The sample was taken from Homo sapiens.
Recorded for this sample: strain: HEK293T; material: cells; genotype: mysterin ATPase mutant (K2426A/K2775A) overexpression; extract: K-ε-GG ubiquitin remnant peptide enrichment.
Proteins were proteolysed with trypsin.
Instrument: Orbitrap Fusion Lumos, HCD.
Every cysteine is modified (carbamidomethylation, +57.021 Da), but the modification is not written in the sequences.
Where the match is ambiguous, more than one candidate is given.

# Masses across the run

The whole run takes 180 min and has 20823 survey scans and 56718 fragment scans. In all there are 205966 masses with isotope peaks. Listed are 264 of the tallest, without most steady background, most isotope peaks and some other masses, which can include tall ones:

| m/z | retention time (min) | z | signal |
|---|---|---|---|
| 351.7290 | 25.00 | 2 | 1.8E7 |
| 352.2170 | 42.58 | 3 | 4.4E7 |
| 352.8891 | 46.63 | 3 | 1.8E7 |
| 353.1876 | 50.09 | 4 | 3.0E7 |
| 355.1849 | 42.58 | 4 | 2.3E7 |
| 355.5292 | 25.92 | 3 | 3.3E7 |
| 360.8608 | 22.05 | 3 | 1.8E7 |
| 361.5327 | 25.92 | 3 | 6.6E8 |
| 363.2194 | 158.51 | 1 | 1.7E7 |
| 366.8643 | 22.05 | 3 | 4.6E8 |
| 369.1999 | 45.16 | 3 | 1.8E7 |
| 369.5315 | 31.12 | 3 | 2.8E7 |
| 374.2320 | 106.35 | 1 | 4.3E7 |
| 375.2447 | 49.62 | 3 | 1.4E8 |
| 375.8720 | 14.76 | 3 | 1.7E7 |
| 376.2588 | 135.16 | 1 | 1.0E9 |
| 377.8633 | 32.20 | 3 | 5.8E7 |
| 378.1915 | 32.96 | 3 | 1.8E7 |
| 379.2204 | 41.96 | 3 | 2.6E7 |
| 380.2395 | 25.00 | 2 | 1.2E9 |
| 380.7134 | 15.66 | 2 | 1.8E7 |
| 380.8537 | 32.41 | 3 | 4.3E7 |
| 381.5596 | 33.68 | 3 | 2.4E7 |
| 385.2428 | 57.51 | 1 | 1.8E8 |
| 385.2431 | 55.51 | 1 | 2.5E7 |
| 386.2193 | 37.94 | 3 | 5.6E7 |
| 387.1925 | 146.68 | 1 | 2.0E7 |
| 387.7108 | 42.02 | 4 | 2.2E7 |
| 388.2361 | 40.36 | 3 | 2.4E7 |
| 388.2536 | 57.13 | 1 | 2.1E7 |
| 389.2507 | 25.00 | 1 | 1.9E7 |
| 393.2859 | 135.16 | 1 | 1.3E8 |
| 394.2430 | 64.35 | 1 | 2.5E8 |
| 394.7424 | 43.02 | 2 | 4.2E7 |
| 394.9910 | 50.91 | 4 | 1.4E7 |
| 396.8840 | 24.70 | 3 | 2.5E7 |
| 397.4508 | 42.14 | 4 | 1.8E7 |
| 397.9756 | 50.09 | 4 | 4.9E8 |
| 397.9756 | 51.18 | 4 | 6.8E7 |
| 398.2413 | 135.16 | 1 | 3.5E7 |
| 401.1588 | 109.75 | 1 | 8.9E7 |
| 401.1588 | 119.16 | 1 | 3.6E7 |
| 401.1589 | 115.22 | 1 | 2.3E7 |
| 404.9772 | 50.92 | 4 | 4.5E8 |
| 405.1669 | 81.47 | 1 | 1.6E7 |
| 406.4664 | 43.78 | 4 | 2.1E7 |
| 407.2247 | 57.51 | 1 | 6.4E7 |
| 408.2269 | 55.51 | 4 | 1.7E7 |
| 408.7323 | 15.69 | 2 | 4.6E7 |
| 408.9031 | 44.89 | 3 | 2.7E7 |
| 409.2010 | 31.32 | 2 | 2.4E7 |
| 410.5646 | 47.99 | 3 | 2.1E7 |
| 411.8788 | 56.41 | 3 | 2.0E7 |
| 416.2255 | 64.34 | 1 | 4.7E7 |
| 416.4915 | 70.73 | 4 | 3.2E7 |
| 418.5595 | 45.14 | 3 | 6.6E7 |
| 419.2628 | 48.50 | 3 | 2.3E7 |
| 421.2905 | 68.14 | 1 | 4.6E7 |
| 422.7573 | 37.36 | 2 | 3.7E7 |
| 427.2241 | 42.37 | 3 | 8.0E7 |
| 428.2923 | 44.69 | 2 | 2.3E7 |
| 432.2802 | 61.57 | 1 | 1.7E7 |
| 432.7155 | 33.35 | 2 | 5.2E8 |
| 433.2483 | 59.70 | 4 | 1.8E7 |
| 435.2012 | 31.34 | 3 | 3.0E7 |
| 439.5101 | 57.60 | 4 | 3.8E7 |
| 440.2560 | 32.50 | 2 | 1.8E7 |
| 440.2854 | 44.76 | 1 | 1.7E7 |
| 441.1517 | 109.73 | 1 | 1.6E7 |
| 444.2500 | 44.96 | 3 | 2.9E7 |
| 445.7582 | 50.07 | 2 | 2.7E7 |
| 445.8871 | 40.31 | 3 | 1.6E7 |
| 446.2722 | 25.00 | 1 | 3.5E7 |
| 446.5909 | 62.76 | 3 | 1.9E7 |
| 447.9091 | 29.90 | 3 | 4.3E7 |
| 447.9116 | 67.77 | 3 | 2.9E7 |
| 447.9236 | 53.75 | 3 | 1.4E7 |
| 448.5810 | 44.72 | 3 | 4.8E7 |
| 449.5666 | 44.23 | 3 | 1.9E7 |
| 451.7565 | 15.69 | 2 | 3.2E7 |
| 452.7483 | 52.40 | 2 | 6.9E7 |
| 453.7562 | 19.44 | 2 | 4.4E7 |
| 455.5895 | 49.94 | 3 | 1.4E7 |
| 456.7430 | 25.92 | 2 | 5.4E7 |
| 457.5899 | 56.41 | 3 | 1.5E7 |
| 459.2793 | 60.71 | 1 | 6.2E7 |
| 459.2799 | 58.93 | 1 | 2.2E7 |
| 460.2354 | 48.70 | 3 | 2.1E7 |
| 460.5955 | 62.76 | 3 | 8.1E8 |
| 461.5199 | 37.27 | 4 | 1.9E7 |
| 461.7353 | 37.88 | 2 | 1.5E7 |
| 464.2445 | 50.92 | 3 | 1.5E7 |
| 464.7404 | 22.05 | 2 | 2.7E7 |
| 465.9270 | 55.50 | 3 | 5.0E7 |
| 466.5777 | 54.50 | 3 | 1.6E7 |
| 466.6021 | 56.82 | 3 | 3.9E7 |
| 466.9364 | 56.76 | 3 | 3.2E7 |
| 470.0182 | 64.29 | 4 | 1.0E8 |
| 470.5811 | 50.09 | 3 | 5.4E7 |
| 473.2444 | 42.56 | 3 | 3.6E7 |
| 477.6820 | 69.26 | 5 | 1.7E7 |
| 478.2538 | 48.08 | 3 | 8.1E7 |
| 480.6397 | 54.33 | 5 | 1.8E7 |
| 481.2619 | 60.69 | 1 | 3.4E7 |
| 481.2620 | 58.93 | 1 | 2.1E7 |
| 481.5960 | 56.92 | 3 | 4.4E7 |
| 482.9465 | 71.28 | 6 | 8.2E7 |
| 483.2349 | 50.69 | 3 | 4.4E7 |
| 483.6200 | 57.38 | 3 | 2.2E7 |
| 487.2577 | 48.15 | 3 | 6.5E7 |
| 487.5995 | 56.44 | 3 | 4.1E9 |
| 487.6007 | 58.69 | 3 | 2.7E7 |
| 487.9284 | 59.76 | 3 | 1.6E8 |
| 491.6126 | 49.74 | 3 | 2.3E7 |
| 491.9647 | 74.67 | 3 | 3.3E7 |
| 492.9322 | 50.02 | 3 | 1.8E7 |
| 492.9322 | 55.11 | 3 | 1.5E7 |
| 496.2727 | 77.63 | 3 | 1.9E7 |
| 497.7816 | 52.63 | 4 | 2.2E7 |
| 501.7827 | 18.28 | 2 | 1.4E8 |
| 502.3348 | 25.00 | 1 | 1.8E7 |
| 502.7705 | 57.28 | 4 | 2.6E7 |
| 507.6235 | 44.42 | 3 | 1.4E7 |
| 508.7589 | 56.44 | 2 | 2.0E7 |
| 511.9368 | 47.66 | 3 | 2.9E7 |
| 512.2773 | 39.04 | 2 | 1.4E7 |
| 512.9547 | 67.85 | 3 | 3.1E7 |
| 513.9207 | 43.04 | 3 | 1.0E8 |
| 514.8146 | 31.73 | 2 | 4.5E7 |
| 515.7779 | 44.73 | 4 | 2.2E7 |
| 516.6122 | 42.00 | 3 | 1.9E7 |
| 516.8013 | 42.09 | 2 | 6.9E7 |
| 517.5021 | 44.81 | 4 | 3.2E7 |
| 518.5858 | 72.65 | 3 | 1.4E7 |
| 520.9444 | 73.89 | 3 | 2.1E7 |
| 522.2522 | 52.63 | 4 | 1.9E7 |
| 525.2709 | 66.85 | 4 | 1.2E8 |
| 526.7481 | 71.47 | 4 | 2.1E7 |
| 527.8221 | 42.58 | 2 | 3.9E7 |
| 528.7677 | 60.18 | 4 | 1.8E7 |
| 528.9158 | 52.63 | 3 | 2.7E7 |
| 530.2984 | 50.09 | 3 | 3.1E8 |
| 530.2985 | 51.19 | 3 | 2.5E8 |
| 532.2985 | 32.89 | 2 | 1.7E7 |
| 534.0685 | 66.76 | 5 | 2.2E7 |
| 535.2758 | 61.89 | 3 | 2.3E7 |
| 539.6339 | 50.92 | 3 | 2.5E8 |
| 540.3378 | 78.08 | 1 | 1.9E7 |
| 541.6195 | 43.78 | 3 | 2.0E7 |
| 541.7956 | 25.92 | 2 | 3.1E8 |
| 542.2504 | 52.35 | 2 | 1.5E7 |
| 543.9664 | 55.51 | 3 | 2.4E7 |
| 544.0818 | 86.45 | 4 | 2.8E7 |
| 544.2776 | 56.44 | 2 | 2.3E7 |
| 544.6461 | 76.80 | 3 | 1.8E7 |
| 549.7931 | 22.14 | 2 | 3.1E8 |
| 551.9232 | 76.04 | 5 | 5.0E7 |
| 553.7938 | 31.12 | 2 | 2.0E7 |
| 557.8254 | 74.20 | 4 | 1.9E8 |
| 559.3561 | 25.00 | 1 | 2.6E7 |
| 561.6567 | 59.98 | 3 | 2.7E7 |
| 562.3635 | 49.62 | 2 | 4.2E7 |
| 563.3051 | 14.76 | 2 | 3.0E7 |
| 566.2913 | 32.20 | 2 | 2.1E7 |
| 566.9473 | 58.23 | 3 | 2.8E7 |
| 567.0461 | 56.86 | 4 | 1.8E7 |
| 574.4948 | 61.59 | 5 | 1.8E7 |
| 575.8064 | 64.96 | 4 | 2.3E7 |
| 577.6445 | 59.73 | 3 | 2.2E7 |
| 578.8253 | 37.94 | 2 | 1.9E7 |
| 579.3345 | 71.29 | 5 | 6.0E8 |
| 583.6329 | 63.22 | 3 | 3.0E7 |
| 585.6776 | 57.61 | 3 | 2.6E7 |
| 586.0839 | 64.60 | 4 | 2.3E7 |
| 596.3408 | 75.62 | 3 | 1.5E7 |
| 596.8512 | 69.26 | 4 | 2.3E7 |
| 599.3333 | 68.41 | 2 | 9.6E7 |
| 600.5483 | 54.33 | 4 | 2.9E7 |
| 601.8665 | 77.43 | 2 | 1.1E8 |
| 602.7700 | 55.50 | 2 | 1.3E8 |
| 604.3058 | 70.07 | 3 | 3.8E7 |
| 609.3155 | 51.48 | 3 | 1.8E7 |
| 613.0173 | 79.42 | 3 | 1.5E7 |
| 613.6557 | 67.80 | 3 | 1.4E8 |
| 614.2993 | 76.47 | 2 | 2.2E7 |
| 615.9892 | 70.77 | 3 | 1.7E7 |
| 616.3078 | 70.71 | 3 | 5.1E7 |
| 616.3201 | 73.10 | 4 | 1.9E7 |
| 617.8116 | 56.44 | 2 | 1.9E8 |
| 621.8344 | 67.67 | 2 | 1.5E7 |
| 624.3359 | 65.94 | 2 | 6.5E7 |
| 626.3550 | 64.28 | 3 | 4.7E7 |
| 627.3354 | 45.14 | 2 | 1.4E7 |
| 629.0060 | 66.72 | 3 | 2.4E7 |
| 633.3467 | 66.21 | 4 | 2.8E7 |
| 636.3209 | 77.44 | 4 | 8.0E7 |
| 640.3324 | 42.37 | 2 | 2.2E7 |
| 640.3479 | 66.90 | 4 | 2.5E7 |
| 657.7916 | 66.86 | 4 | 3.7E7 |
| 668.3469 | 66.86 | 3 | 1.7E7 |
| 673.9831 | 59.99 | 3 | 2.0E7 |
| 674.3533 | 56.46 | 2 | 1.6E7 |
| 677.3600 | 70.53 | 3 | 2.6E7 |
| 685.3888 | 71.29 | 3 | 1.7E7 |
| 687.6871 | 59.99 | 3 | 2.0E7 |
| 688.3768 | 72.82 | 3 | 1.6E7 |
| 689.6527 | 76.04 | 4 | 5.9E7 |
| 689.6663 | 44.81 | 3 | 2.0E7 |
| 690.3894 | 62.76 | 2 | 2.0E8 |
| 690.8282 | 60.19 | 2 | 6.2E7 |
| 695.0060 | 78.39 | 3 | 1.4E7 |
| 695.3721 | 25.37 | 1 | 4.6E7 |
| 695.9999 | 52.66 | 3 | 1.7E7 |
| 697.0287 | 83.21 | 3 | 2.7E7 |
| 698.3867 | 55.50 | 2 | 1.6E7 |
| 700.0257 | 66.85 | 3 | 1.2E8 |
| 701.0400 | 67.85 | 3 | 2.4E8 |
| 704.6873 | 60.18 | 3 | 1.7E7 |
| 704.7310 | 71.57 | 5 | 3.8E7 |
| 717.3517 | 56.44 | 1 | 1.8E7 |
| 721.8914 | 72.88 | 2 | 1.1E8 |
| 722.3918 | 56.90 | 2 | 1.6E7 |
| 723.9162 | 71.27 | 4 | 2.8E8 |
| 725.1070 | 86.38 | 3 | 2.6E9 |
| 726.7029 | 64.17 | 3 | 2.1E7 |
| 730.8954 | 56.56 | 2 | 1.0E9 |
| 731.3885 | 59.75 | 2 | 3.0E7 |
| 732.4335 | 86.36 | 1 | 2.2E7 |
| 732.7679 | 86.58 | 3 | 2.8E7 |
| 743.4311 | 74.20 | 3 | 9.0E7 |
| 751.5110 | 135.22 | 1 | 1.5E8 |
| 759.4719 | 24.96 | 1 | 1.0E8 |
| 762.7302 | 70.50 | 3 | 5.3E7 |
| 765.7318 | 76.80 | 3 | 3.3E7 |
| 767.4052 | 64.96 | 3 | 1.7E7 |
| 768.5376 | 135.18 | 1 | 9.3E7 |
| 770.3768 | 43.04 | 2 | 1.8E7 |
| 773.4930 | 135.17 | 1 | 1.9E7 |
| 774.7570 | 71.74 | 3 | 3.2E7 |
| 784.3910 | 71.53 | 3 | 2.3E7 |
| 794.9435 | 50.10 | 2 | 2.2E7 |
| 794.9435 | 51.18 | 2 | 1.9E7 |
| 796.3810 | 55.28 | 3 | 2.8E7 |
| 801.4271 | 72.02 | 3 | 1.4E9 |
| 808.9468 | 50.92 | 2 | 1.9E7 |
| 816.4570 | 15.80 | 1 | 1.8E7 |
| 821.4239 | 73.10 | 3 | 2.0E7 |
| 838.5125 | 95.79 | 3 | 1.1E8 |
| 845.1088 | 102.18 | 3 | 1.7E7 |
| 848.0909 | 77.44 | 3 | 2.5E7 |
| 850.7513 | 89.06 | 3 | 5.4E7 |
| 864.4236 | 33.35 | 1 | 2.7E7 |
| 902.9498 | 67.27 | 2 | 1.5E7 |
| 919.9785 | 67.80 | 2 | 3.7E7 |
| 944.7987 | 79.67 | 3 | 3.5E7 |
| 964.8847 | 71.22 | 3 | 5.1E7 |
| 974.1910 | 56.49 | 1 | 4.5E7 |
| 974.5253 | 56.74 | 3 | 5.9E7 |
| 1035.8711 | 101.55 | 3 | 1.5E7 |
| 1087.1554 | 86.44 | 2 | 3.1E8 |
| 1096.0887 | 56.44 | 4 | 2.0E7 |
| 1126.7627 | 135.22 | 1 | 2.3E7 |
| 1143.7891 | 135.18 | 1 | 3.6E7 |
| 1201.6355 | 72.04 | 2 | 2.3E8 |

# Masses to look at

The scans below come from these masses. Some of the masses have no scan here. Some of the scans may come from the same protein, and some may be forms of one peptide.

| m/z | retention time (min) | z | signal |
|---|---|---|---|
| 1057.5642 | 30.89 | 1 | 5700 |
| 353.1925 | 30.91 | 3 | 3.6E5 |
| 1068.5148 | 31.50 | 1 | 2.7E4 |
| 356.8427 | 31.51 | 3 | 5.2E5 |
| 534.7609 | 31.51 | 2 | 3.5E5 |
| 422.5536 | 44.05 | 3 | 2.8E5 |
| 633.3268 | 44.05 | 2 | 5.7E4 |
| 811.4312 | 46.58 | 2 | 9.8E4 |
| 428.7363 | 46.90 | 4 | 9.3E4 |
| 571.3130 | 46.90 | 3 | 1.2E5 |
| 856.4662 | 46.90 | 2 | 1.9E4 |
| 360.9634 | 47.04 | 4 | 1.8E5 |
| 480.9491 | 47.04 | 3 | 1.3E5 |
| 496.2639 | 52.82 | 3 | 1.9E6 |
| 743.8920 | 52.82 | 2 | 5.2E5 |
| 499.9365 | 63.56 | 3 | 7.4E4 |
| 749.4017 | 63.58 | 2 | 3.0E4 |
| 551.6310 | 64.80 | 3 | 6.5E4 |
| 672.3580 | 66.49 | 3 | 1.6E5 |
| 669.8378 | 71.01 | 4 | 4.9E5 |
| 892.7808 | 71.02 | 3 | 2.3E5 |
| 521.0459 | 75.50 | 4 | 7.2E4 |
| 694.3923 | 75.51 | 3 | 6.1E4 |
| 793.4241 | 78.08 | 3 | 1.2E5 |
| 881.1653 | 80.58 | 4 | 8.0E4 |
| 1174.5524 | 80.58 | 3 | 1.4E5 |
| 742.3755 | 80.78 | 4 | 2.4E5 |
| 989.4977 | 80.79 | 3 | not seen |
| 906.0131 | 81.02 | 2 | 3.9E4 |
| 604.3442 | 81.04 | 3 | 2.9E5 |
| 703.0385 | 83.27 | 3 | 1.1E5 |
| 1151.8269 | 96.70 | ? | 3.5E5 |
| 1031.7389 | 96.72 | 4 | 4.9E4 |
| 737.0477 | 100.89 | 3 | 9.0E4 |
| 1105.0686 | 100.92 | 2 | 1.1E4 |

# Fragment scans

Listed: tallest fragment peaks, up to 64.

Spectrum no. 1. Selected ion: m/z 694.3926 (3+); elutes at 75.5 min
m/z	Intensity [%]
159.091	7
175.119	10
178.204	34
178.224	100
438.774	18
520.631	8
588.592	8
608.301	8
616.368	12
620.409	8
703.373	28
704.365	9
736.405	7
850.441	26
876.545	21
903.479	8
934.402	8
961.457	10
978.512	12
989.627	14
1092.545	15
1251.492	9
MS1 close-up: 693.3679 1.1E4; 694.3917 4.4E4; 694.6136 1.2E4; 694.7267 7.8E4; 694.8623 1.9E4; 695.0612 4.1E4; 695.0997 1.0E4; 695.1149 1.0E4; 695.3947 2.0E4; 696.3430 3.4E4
Labelled peaks:
| m/z | ion |
|---|---|
| 175.119 | y1 +R |
| 703.373 | y6 |
| 850.441 | y7 +F |
| 1092.545 | y9 +NQ |
| 876.545 | b7 |
| 438.774 | b7 2+ |
| 989.627 | b8 +I |
| 616.368 | b10 2+ +NQ |
Potential peptides: {"RLK[GG]VPPAINQFTQALDR": "fairly high"}

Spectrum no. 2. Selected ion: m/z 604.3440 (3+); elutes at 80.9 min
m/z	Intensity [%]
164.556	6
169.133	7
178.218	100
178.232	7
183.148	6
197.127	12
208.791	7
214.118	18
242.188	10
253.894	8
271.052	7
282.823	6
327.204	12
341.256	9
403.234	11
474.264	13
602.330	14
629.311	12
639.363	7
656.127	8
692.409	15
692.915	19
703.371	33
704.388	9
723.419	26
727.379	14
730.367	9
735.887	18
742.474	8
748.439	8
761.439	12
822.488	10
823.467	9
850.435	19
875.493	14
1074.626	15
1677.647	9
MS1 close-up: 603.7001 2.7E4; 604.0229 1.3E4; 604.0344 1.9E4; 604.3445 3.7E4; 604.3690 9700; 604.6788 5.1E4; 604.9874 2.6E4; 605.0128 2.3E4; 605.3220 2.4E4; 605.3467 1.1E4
Labelled peaks:
| m/z | ion |
|---|---|
| 403.234 | y3 +LDR |
| 474.264 | y4 +A |
| 602.330 | y5 +Q |
| 703.371 | y6 +T |
| 850.435 | y7 +F |
| 735.887 | y13 2+ |
| 242.188 | b2 +LK |
| 341.256 | b3 +V |
| 761.439 | b14 2+ |
| 727.379 | y13-NH3 2+ |
Potential peptides: {"LKVPPAINQFTQALDR": "high"}

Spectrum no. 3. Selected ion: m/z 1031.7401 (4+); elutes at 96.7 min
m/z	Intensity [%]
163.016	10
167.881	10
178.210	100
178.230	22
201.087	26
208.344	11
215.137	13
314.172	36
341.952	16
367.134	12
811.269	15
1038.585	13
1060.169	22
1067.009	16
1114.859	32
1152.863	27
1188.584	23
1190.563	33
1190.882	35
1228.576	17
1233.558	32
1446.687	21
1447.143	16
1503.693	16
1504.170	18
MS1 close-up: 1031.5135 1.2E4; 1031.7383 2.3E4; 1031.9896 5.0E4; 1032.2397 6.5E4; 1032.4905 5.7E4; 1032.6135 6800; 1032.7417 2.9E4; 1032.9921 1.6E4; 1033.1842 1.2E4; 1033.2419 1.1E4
Labelled peaks:
| m/z | ion |
|---|---|
| 1067.009 | y18 2+ |
| 1446.687 | y23 2+ |
| 201.087 | b2 +EA |
| 314.172 | b3 +L |
| 1503.693 | b13-H2O |
Potential peptides: {"EALIEIDYGDLCEDLK[GG]DAQAEEEIKQEMNTLQQK": "low", "EALIEIDYGDLCEDLKDAQAEEEIK[GG]QEMNTLQQK": "very low"}
The doubt is over which residue is modified.

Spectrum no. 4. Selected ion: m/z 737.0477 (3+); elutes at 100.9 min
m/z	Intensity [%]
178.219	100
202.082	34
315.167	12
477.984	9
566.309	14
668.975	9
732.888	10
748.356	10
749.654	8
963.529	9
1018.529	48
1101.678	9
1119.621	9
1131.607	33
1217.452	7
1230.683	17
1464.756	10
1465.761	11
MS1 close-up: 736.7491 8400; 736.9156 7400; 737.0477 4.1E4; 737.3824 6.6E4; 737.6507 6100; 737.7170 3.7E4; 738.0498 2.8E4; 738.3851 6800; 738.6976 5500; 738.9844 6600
Labelled peaks:
| m/z | ion |
|---|---|
| 1018.529 | y8 |
| 1131.607 | y9 +L |
| 566.309 | y9 2+ |
| 1230.683 | y10 +V |
| 1464.756 | y12 +SF |
| 732.888 | y12 2+ |
| 202.082 | b2 +SN |
| 315.167 | b3 +L |
| 1465.761 | y12 isotope |
Potential peptides: {"SNLMDAISFVLGEK[GG]TSNLR": "fairly high"}

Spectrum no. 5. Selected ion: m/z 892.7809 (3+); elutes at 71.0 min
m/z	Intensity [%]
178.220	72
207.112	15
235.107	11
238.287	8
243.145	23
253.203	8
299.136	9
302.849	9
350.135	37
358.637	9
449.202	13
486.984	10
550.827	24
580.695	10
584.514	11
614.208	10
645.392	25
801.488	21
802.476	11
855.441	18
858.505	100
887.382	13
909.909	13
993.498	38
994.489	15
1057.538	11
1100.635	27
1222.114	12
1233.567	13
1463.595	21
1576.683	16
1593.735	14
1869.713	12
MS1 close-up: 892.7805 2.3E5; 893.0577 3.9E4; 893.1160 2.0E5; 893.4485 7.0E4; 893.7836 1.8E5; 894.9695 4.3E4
Labelled peaks:
| m/z | ion |
|---|---|
| 645.392 | y7 |
| 801.488 | y9 +GV |
| 858.505 | y10 +G |
| 1100.635 | y11 +K[GG] |
| 550.827 | y11 2+ |
| 993.498 | y19 2+ |
| 1057.538 | y20 2+ +K |
| 235.107 | b2 +SF |
| 350.135 | b3 +D |
| 449.202 | b4 +V |
| 1233.567 | b11 |
| 1463.595 | b13 +DD |
| 1576.683 | b14 +L |
| 909.909 | b15 2+ +K[GG] |
| 207.112 | a2 |
| 243.145 | int. NK |
Potential peptides: {"SFDVNKPGCEVDDLK[GG]GGVAGGSILK": "fairly high"}

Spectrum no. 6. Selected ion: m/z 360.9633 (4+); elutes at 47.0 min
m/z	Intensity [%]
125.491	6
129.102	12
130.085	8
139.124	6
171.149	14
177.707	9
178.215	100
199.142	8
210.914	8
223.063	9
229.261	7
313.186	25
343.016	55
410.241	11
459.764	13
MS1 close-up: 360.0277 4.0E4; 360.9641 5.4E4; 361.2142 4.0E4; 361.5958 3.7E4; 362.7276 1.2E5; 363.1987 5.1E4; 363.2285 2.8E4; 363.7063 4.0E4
Labelled peaks:
| m/z | ion |
|---|---|
| 459.764 | y6 2+ |
| 199.142 | b2 +VV |
| 313.186 | b3 +N |
| 410.241 | b4 +P |
| 129.102 | y1-H2O |
| 130.085 | y1-NH3 |
| 171.149 | a2 |
Potential peptides: {"VVNPLFEK[GG]RPK": "fairly high", "VVNPLFEKRPK[GG]": "very low"}
The doubt is over which residue is modified.

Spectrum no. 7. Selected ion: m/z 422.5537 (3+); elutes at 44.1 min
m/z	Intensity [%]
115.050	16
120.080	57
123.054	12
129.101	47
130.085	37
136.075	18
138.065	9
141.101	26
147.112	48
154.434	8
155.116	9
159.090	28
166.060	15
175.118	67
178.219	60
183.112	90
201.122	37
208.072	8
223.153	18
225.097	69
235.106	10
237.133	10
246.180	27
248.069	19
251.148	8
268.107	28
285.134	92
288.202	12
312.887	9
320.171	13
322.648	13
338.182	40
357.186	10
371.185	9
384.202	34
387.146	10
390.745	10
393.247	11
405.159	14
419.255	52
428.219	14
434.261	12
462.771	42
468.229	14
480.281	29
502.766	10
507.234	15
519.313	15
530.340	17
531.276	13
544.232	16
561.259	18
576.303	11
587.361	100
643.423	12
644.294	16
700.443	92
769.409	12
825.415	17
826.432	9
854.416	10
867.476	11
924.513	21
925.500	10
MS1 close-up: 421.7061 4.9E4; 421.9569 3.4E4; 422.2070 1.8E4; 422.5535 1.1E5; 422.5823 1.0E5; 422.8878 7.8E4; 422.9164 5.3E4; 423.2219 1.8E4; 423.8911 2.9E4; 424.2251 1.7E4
Labelled peaks:
| m/z | ion |
|---|---|
| 147.112 | y1 +K |
| 246.180 | y2 +V |
| 393.247 | y3 +F |
| 480.281 | y4 +S |
| 285.134 | b2 +FH |
| 384.202 | b3 +V |
| 544.232 | b4 +C |
| 129.101 | y1-H2O |
| 130.085 | y1-NH3 |
| 120.080 | imm. F |
Potential peptides: {"FHVCK[GG]SFVK": "high"}

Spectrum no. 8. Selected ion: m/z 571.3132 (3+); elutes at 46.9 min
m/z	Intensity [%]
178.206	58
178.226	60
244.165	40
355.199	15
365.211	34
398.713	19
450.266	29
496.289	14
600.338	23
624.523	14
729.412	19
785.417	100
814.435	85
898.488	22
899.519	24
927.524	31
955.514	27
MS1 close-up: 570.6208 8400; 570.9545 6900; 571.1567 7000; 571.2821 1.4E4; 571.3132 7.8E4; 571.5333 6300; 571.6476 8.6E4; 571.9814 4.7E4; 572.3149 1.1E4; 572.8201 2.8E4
Labelled peaks:
| m/z | ion |
|---|---|
| 244.165 | y2 +PK |
| 600.338 | y5 +DIQ |
| 785.417 | y7 +GQ |
| 898.488 | y8 +I |
| 955.514 | y9 +G |
| 496.289 | b3 +RPK[GG] |
| 814.435 | b6 +NFG |
| 927.524 | b7 +I |
| 355.199 | y3-NH3 |
| 398.713 | b6-H2O 2+ |
| 899.519 | a7 |
Potential peptides: {"RPK[GG]NFGIGQDIQPK": "fairly high"}

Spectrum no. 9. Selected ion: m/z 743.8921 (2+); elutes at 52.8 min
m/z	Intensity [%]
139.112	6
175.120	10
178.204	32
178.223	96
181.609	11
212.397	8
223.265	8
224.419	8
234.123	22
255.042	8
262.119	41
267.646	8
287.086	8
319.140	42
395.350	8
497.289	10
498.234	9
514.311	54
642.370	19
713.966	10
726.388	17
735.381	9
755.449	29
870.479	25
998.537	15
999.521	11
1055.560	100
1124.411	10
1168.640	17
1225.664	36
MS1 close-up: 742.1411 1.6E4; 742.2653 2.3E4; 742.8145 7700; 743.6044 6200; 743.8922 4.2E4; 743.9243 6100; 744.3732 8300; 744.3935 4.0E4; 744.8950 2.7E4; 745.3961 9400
Labelled peaks:
| m/z | ion |
|---|---|
| 175.120 | y1 +R |
| 514.311 | y3 +PK[GG] |
| 642.370 | y4 +Q |
| 755.449 | y5 +I |
| 870.479 | y6 +D |
| 998.537 | y7 +Q |
| 1055.560 | y8 +G |
| 1168.640 | y9 +I |
| 1225.664 | y10 +G |
| 262.119 | b2 +NF |
| 319.140 | b3 +G |
| 497.289 | y3-NH3 |
| 234.123 | a2 |
| 735.381 | precursor-NH3 2+ |
Potential peptides: {"NFGIGQDIQPK[GG]R": "high"}

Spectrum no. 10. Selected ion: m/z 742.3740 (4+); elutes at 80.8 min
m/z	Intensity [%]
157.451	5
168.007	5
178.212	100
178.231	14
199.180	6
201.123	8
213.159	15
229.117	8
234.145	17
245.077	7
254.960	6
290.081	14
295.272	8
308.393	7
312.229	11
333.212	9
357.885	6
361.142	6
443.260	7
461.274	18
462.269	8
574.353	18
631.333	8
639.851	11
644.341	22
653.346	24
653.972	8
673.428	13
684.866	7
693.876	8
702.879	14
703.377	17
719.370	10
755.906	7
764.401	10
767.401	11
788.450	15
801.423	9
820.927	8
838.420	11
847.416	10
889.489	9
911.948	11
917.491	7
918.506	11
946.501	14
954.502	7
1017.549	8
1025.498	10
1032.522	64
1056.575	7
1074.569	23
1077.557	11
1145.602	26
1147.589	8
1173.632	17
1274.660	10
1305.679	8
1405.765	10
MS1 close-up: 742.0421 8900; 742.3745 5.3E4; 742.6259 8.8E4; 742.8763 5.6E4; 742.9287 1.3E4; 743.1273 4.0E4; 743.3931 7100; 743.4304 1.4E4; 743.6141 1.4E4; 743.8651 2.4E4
Labelled peaks:
| m/z | ion |
|---|---|
| 234.145 | y2 +SK |
| 333.212 | y3 +V |
| 461.274 | y4 +Q |
| 574.353 | y5 +I |
| 673.428 | y6 +V |
| 788.450 | y7 +D |
| 917.491 | y8 +E |
| 1032.522 | y9 +D |
| 1145.602 | y10 +I |
| 1274.660 | y11 +E |
| 229.117 | b2 +EV |
| 1305.679 | b11 |
| 653.346 | b11 2+ |
| 702.879 | b12 2+ +V |
| 1025.498 | b17 2+ |
| 443.260 | y4-H2O |
| 644.341 | b11-H2O 2+ |
| 693.876 | b12-H2O 2+ |
| 838.420 | b14-NH3 2+ |
| 201.123 | a2 |
| 213.159 | int. VI |
| 245.077 | int. DE |
| 290.081 | int. CE |
| 703.377 | b12 2+ isotope |
Potential peptides: {"EVVK[GG]HPSVESVVQCEIDEDVIQVSK": "high"}

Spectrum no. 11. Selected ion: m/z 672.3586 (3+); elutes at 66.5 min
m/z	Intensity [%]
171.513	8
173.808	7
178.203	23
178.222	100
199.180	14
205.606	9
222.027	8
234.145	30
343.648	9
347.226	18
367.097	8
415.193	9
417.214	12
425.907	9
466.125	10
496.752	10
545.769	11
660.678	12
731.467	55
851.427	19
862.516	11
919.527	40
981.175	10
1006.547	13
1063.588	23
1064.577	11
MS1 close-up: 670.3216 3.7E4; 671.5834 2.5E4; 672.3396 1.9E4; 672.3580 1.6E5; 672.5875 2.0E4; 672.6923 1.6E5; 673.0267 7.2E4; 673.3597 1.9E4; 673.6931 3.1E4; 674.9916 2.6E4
Labelled peaks: nothing assigned
Potential peptides: unassigned

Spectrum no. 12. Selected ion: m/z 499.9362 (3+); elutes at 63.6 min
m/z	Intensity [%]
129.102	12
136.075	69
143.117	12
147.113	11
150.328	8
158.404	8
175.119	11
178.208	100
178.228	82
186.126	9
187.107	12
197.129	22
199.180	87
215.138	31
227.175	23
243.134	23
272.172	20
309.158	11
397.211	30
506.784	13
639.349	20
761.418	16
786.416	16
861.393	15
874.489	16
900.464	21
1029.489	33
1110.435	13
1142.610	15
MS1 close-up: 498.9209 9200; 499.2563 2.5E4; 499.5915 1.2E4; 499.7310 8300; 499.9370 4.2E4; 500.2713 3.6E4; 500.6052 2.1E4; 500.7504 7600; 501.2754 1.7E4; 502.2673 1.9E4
Labelled peaks:
| m/z | ion |
|---|---|
| 147.113 | y1 +K |
| 397.211 | y3 +SY |
| 639.349 | y4 +K[GG] |
| 786.416 | y5 +F |
| 900.464 | y6 +N |
| 1029.489 | y7 +E |
| 227.175 | b2 +LI |
| 129.102 | y1-H2O |
| 199.180 | a2 |
| 215.138 | int. IE-CO |
| 243.134 | int. IE |
| 136.075 | imm. Y |
Potential peptides: {"LIEIENFK[GG]SYK": "high"}

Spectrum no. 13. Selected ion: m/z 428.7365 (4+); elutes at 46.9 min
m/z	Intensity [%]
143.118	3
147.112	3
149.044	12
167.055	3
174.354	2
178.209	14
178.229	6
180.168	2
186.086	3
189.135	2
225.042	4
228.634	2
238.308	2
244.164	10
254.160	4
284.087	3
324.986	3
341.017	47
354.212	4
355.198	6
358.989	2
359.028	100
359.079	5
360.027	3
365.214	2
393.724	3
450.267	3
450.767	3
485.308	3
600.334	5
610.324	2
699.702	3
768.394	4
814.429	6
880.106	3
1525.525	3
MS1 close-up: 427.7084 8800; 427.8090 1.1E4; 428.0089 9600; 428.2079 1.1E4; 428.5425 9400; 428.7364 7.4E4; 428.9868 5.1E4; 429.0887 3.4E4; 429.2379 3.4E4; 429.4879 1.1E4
The same neutral mass as scan 8, in a different charge state and at about the same time. The peaks in common include scan 8's b6, y2 and y5.
Labelled peaks:
| m/z | ion |
|---|---|
| 147.112 | y1 +K |
| 244.164 | y2 +P |
| 485.308 | y4 +IQ |
| 600.334 | y5 +D |
| 254.160 | b2 +RP |
| 814.429 | b6 |
| 354.212 | y3-H2O |
| 355.198 | y3-NH3 |
| 768.394 | y7-NH3 |
Potential peptides: {"RPK[GG]NFGIGQDIQPK": "fairly high"}

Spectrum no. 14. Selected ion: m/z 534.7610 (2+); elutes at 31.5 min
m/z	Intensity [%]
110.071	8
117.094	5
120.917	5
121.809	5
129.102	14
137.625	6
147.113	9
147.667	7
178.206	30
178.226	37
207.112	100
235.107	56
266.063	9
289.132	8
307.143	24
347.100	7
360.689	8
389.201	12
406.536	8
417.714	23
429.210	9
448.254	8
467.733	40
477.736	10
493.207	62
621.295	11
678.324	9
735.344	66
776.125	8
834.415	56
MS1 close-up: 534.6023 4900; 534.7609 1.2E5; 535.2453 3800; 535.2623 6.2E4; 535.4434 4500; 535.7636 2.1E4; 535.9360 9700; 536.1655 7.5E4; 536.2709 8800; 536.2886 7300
Labelled peaks:
| m/z | ion |
|---|---|
| 147.113 | y1 +K |
| 307.143 | y2 +C |
| 493.207 | y4 +GE |
| 735.344 | y5 +K[GG] |
| 834.415 | y6 +V |
| 417.714 | y6 2+ |
| 235.107 | b2 +SF |
| 129.102 | y1-H2O |
| 289.132 | y2-H2O |
| 207.112 | a2 |
| 347.100 | int. GEC |
| 429.210 | int. K[GG]GE |
Potential peptides: {"SFVK[GG]GECK": "high"}

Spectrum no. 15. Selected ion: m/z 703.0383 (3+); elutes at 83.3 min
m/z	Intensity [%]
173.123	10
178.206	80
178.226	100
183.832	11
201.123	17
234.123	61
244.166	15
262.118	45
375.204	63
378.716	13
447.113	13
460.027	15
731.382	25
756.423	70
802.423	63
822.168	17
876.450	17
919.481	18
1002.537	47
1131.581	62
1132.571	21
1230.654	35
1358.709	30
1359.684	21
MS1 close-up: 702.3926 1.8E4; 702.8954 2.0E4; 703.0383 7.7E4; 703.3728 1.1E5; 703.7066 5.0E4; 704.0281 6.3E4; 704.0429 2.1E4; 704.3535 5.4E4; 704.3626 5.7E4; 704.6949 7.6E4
Labelled peaks:
| m/z | ion |
|---|---|
| 244.166 | y2 +PK |
| 731.382 | y5 +MK[GG]N |
| 802.423 | y6 +A |
| 1002.537 | y8 +SI |
| 1131.581 | y9 +E |
| 1230.654 | y10 +V |
| 1358.709 | y12 +GA |
| 262.118 | b2 +NF |
| 375.204 | b3 +L |
| 1359.684 | b13-NH3 |
| 234.123 | a2 |
| 201.123 | int. SI |
Potential peptides: {"NFLVFQGAVESIAMK[GG]NPK": "high"}

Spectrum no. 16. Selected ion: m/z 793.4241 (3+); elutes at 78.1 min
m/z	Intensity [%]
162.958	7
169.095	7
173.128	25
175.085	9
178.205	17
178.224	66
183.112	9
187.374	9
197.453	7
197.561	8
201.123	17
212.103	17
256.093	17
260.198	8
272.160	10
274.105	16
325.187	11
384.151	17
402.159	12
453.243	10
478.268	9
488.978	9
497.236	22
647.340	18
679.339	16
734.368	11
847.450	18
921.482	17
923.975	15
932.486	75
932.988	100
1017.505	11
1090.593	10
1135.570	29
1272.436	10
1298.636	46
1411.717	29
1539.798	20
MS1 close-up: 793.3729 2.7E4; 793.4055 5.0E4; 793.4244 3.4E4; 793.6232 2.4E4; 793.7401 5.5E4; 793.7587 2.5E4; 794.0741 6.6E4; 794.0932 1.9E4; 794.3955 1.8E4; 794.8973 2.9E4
Labelled peaks:
| m/z | ion |
|---|---|
| 260.198 | y2 +LK |
| 647.340 | y7 |
| 734.368 | y8 +S |
| 847.450 | y9 +I |
| 201.123 | b2 +TV |
| 272.160 | b3 +A |
| 183.112 | b2-H2O |
| 173.128 | a2 |
Potential peptides: {"TVALDGTLFQK[GG]SGVISGGASDLK": "fairly high"}

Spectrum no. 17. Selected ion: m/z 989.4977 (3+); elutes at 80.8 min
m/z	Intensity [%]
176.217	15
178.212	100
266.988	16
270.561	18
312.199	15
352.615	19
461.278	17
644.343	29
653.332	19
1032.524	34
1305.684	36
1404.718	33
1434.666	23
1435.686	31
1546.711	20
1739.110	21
The same neutral mass as scan 10, in a different charge state and at about the same time. Recurring here: scan 10's b11, b11 2+, y4 and y9.
Labelled peaks:
| m/z | ion |
|---|---|
| 461.278 | y4 |
| 1032.524 | y9 |
| 1434.666 | y12 +CEI |
| 1305.684 | b11 |
| 653.332 | b11 2+ |
| 644.343 | b11-H2O 2+ |
Potential peptides: {"EVVK[GG]HPSVESVVQCEIDEDVIQVSK": "low"}

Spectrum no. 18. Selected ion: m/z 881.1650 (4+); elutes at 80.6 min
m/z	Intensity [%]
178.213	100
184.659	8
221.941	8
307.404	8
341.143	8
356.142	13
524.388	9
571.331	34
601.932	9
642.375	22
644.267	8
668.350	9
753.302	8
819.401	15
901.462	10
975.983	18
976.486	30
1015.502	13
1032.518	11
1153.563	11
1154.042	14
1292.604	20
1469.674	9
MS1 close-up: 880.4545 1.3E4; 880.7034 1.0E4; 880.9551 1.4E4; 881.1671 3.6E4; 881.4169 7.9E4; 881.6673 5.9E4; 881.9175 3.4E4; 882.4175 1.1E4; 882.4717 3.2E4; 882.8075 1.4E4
Labelled peaks:
| m/z | ion |
|---|---|
| 571.331 | y4 |
| 642.375 | y5 +A |
| 901.462 | y7 +CV |
| 1015.502 | y8 +N |
| 1292.604 | y10 +NY |
| 975.983 | y16 2+ |
| 1153.563 | y19 2+ +PEE |
| 819.401 | b8 |
| 341.143 | int. PEN |
| 976.486 | y16 2+ isotope |
Potential peptides: {"NSSAQAFLGPENPEEPYLDGINYNCVAPGK[GG]R": "fairly high"}

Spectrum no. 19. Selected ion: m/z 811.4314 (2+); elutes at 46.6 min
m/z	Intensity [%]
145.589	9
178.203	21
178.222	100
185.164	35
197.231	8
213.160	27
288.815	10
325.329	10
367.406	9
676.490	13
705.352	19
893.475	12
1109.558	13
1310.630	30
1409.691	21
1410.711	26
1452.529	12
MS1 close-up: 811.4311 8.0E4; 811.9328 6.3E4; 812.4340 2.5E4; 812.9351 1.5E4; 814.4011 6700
Labelled peaks:
| m/z | ion |
|---|---|
| 893.475 | y6 |
| 1109.558 | y8 +SE |
| 1310.630 | y11 +GGS |
| 1409.691 | y12 +V |
| 705.352 | y12 2+ |
| 213.160 | b2 +VI |
| 185.164 | a2 |
Potential peptides: {"VIVGGSSEYK[GG]INNK": "medium", "VIVGGSSEYKINNK[GG]": "very low"}
The doubt is over which residue is modified.

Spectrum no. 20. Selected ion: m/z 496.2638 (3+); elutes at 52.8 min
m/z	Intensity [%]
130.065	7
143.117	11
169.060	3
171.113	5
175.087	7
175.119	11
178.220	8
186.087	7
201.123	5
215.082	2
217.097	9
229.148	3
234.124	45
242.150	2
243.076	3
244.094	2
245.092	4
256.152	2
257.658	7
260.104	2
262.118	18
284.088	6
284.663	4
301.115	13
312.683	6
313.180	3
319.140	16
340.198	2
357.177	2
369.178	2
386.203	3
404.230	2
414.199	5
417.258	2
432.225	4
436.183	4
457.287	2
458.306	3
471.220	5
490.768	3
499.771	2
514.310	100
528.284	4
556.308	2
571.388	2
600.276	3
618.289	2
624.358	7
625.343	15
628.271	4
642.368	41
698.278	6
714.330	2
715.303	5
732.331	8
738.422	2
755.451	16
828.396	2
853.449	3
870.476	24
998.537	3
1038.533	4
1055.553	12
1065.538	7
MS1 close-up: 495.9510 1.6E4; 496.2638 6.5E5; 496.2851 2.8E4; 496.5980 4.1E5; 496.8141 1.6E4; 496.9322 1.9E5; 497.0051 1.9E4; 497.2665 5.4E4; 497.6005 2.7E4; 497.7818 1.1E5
The same neutral mass as scan 9, in a different charge state and at about the same time. Recurring here: scan 9's b3, y1, y3, y4, y5, y6, y7 and y8.
Labelled peaks:
| m/z | ion |
|---|---|
| 175.119 | y1 +R |
| 417.258 | y2 +K[GG] |
| 514.310 | y3 +P |
| 257.658 | y3 2+ |
| 642.368 | y4 +Q |
| 755.451 | y5 +I |
| 870.476 | y6 +D |
| 998.537 | y7 +Q |
| 499.771 | y7 2+ |
| 1055.553 | y8 +G |
| 528.284 | y8 2+ |
| 262.118 | b2 +NF |
| 319.140 | b3 +G |
| 432.225 | b4 +I |
| 732.331 | b7 +GQD |
| 624.358 | y4-H2O |
| 625.343 | y4-NH3 |
| 738.422 | y5-NH3 |
| 853.449 | y6-NH3 |
| 490.768 | y7-H2O 2+ |
| 1038.533 | y8-NH3 |
| 245.092 | b2-NH3 |
| 600.276 | b6-NH3 |
| 715.303 | b7-NH3 |
| 828.396 | b8-NH3 |
| 234.124 | a2 |
| 404.230 | a4 |
| 143.117 | int. GI-CO |
| 171.113 | int. GI |
| 186.087 | int. GQ |
| 242.150 | int. IQ |
| 244.094 | int. QD |
| 301.115 | int. GQD |
| 340.198 | int. PK[GG] |
| 357.177 | int. QDI |
| 414.199 | int. IGQD |
Potential peptides: {"NFGIGQDIQPK[GG]R": "high"}

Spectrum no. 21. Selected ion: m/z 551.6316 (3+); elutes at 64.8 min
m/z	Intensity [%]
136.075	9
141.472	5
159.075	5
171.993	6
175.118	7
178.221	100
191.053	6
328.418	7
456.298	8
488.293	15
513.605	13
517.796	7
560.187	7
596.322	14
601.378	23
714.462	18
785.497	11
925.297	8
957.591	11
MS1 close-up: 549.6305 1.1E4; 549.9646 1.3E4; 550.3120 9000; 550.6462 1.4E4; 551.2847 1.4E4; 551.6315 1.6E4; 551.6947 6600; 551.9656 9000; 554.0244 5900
Labelled peaks:
| m/z | ion |
|---|---|
| 175.118 | y1 +R |
| 488.293 | y3 +K[GG]A |
| 601.378 | y4 +L |
| 714.462 | y5 +L |
| 785.497 | y6 +A |
| 957.591 | y8 +TA |
| 159.075 | b2 +SA |
| 136.075 | imm. Y |
Potential peptides: {"SATICYTAALLK[GG]AR": "high"}

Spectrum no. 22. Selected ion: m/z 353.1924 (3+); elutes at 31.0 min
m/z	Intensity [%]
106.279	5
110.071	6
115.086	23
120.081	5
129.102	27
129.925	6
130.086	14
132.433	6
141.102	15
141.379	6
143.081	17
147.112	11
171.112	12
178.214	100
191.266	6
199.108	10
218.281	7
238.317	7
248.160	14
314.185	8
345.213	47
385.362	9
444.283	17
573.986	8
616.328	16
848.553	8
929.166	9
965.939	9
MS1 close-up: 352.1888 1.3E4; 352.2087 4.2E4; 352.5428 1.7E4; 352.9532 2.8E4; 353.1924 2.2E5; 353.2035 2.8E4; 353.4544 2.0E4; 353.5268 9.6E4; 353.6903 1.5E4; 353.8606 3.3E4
Labelled peaks:
| m/z | ion |
|---|---|
| 147.112 | y1 +K |
| 248.160 | y2 +T |
| 345.213 | y3 +P |
| 444.283 | y4 +V |
| 616.328 | y6 +GD |
| 143.081 | b2 +AA |
| 129.102 | y1-H2O |
| 130.086 | y1-NH3 |
| 115.086 | a2 |
Potential peptides: {"AAGK[GG]GDVPTK": "high"}

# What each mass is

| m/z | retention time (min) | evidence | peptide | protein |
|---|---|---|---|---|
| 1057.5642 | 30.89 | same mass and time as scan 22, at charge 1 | AAGK[GG]GDVPTK | RPL7A |
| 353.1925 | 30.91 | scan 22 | AAGK[GG]GDVPTK | RPL7A |
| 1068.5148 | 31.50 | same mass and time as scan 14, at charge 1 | SFVK[GG]GECK | ZC3HAV1L |
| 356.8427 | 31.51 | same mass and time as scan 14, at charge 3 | SFVK[GG]GECK | ZC3HAV1L |
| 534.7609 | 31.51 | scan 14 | SFVK[GG]GECK | ZC3HAV1L |
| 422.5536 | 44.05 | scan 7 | FHVCK[GG]SFVK | ZC3HAV1L |
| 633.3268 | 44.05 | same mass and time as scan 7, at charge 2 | FHVCK[GG]SFVK | ZC3HAV1L |
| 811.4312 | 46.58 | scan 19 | VIVGGSSEYK[GG]INNK (site uncertain) | SMC1A |
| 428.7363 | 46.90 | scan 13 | RPK[GG]NFGIGQDIQPK | RPL7A |
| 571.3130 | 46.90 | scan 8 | RPK[GG]NFGIGQDIQPK | RPL7A |
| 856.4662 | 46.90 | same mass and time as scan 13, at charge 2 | RPK[GG]NFGIGQDIQPK | RPL7A |
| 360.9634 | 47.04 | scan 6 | VVNPLFEK[GG]RPK (site uncertain) | RPL7A |
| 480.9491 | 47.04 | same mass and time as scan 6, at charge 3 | VVNPLFEK[GG]RPK (site uncertain) | RPL7A |
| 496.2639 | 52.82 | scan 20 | NFGIGQDIQPK[GG]R | RPL7A |
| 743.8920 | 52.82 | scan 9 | NFGIGQDIQPK[GG]R | RPL7A |
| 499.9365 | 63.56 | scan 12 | LIEIENFK[GG]SYK | SMC1A |
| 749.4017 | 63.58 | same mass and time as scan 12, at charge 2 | LIEIENFK[GG]SYK | SMC1A |
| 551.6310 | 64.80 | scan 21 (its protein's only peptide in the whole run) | SATICYTAALLK[GG]AR | ST7 (rests on one peptide) |
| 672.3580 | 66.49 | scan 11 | unlabelled | - |
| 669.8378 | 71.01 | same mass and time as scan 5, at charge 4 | SFDVNKPGCEVDDLK[GG]GGVAGGSILK | EIF2S3 (or a close relative) |
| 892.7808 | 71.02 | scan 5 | SFDVNKPGCEVDDLK[GG]GGVAGGSILK | EIF2S3 (or a close relative) |
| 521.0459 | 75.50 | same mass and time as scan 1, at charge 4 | RLK[GG]VPPAINQFTQALDR | RPL7A |
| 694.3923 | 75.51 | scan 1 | RLK[GG]VPPAINQFTQALDR | RPL7A |
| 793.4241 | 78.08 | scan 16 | TVALDGTLFQK[GG]SGVISGGASDLK | SMC1A |
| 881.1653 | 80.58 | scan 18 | NSSAQAFLGPENPEEPYLDGINYNCVAPGK[GG]R | SMC1A |
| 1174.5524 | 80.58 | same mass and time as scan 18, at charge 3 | NSSAQAFLGPENPEEPYLDGINYNCVAPGK[GG]R | SMC1A |
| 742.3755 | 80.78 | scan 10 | EVVK[GG]HPSVESVVQCEIDEDVIQVSK | SRM |
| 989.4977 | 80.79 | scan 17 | EVVK[GG]HPSVESVVQCEIDEDVIQVSK (uncertain) | SRM, if the peptide is right |
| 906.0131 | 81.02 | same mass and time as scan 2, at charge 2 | LKVPPAINQFTQALDR | RPL7A |
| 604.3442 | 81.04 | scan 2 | LKVPPAINQFTQALDR | RPL7A |
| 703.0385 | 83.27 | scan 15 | NFLVFQGAVESIAMK[GG]NPK | SMC1A |
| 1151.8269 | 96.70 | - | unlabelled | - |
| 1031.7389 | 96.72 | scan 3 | EALIEIDYGDLCEDLK[GG]DAQAEEEIKQEMNTLQQK (only a guess) | SMC1A, if the peptide is right |
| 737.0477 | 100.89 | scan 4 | SNLMDAISFVLGEK[GG]TSNLR | SMC1A |
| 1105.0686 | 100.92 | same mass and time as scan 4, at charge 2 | SNLMDAISFVLGEK[GG]TSNLR | SMC1A |

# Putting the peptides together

- Scans 1, 2, 6, 8, 9, 13, 20 and 22: 6 peptides of Large ribosomal subunit protein eL8 (RPL7A, P62424). These scans cover residues 27-49, 73-89 and 122-131 of its 266 residues.
- Scans 4, 12, 15, 16, 18 and 19: 6 peptides of Structural maintenance of chromosomes protein 1A (SMC1A, Q14683). These scans cover residues 6-16, 39-57, 97-110, 132-149, 638-660 and 1091-1121 of its 1233 residues. Scan 3 may belong here too.
- Scans 7 and 14: 2 peptides of Zinc finger CCCH-type antiviral protein 1-like (ZC3HAV1L, Q96H79). These scans cover residues 191-203 of its 300 residues.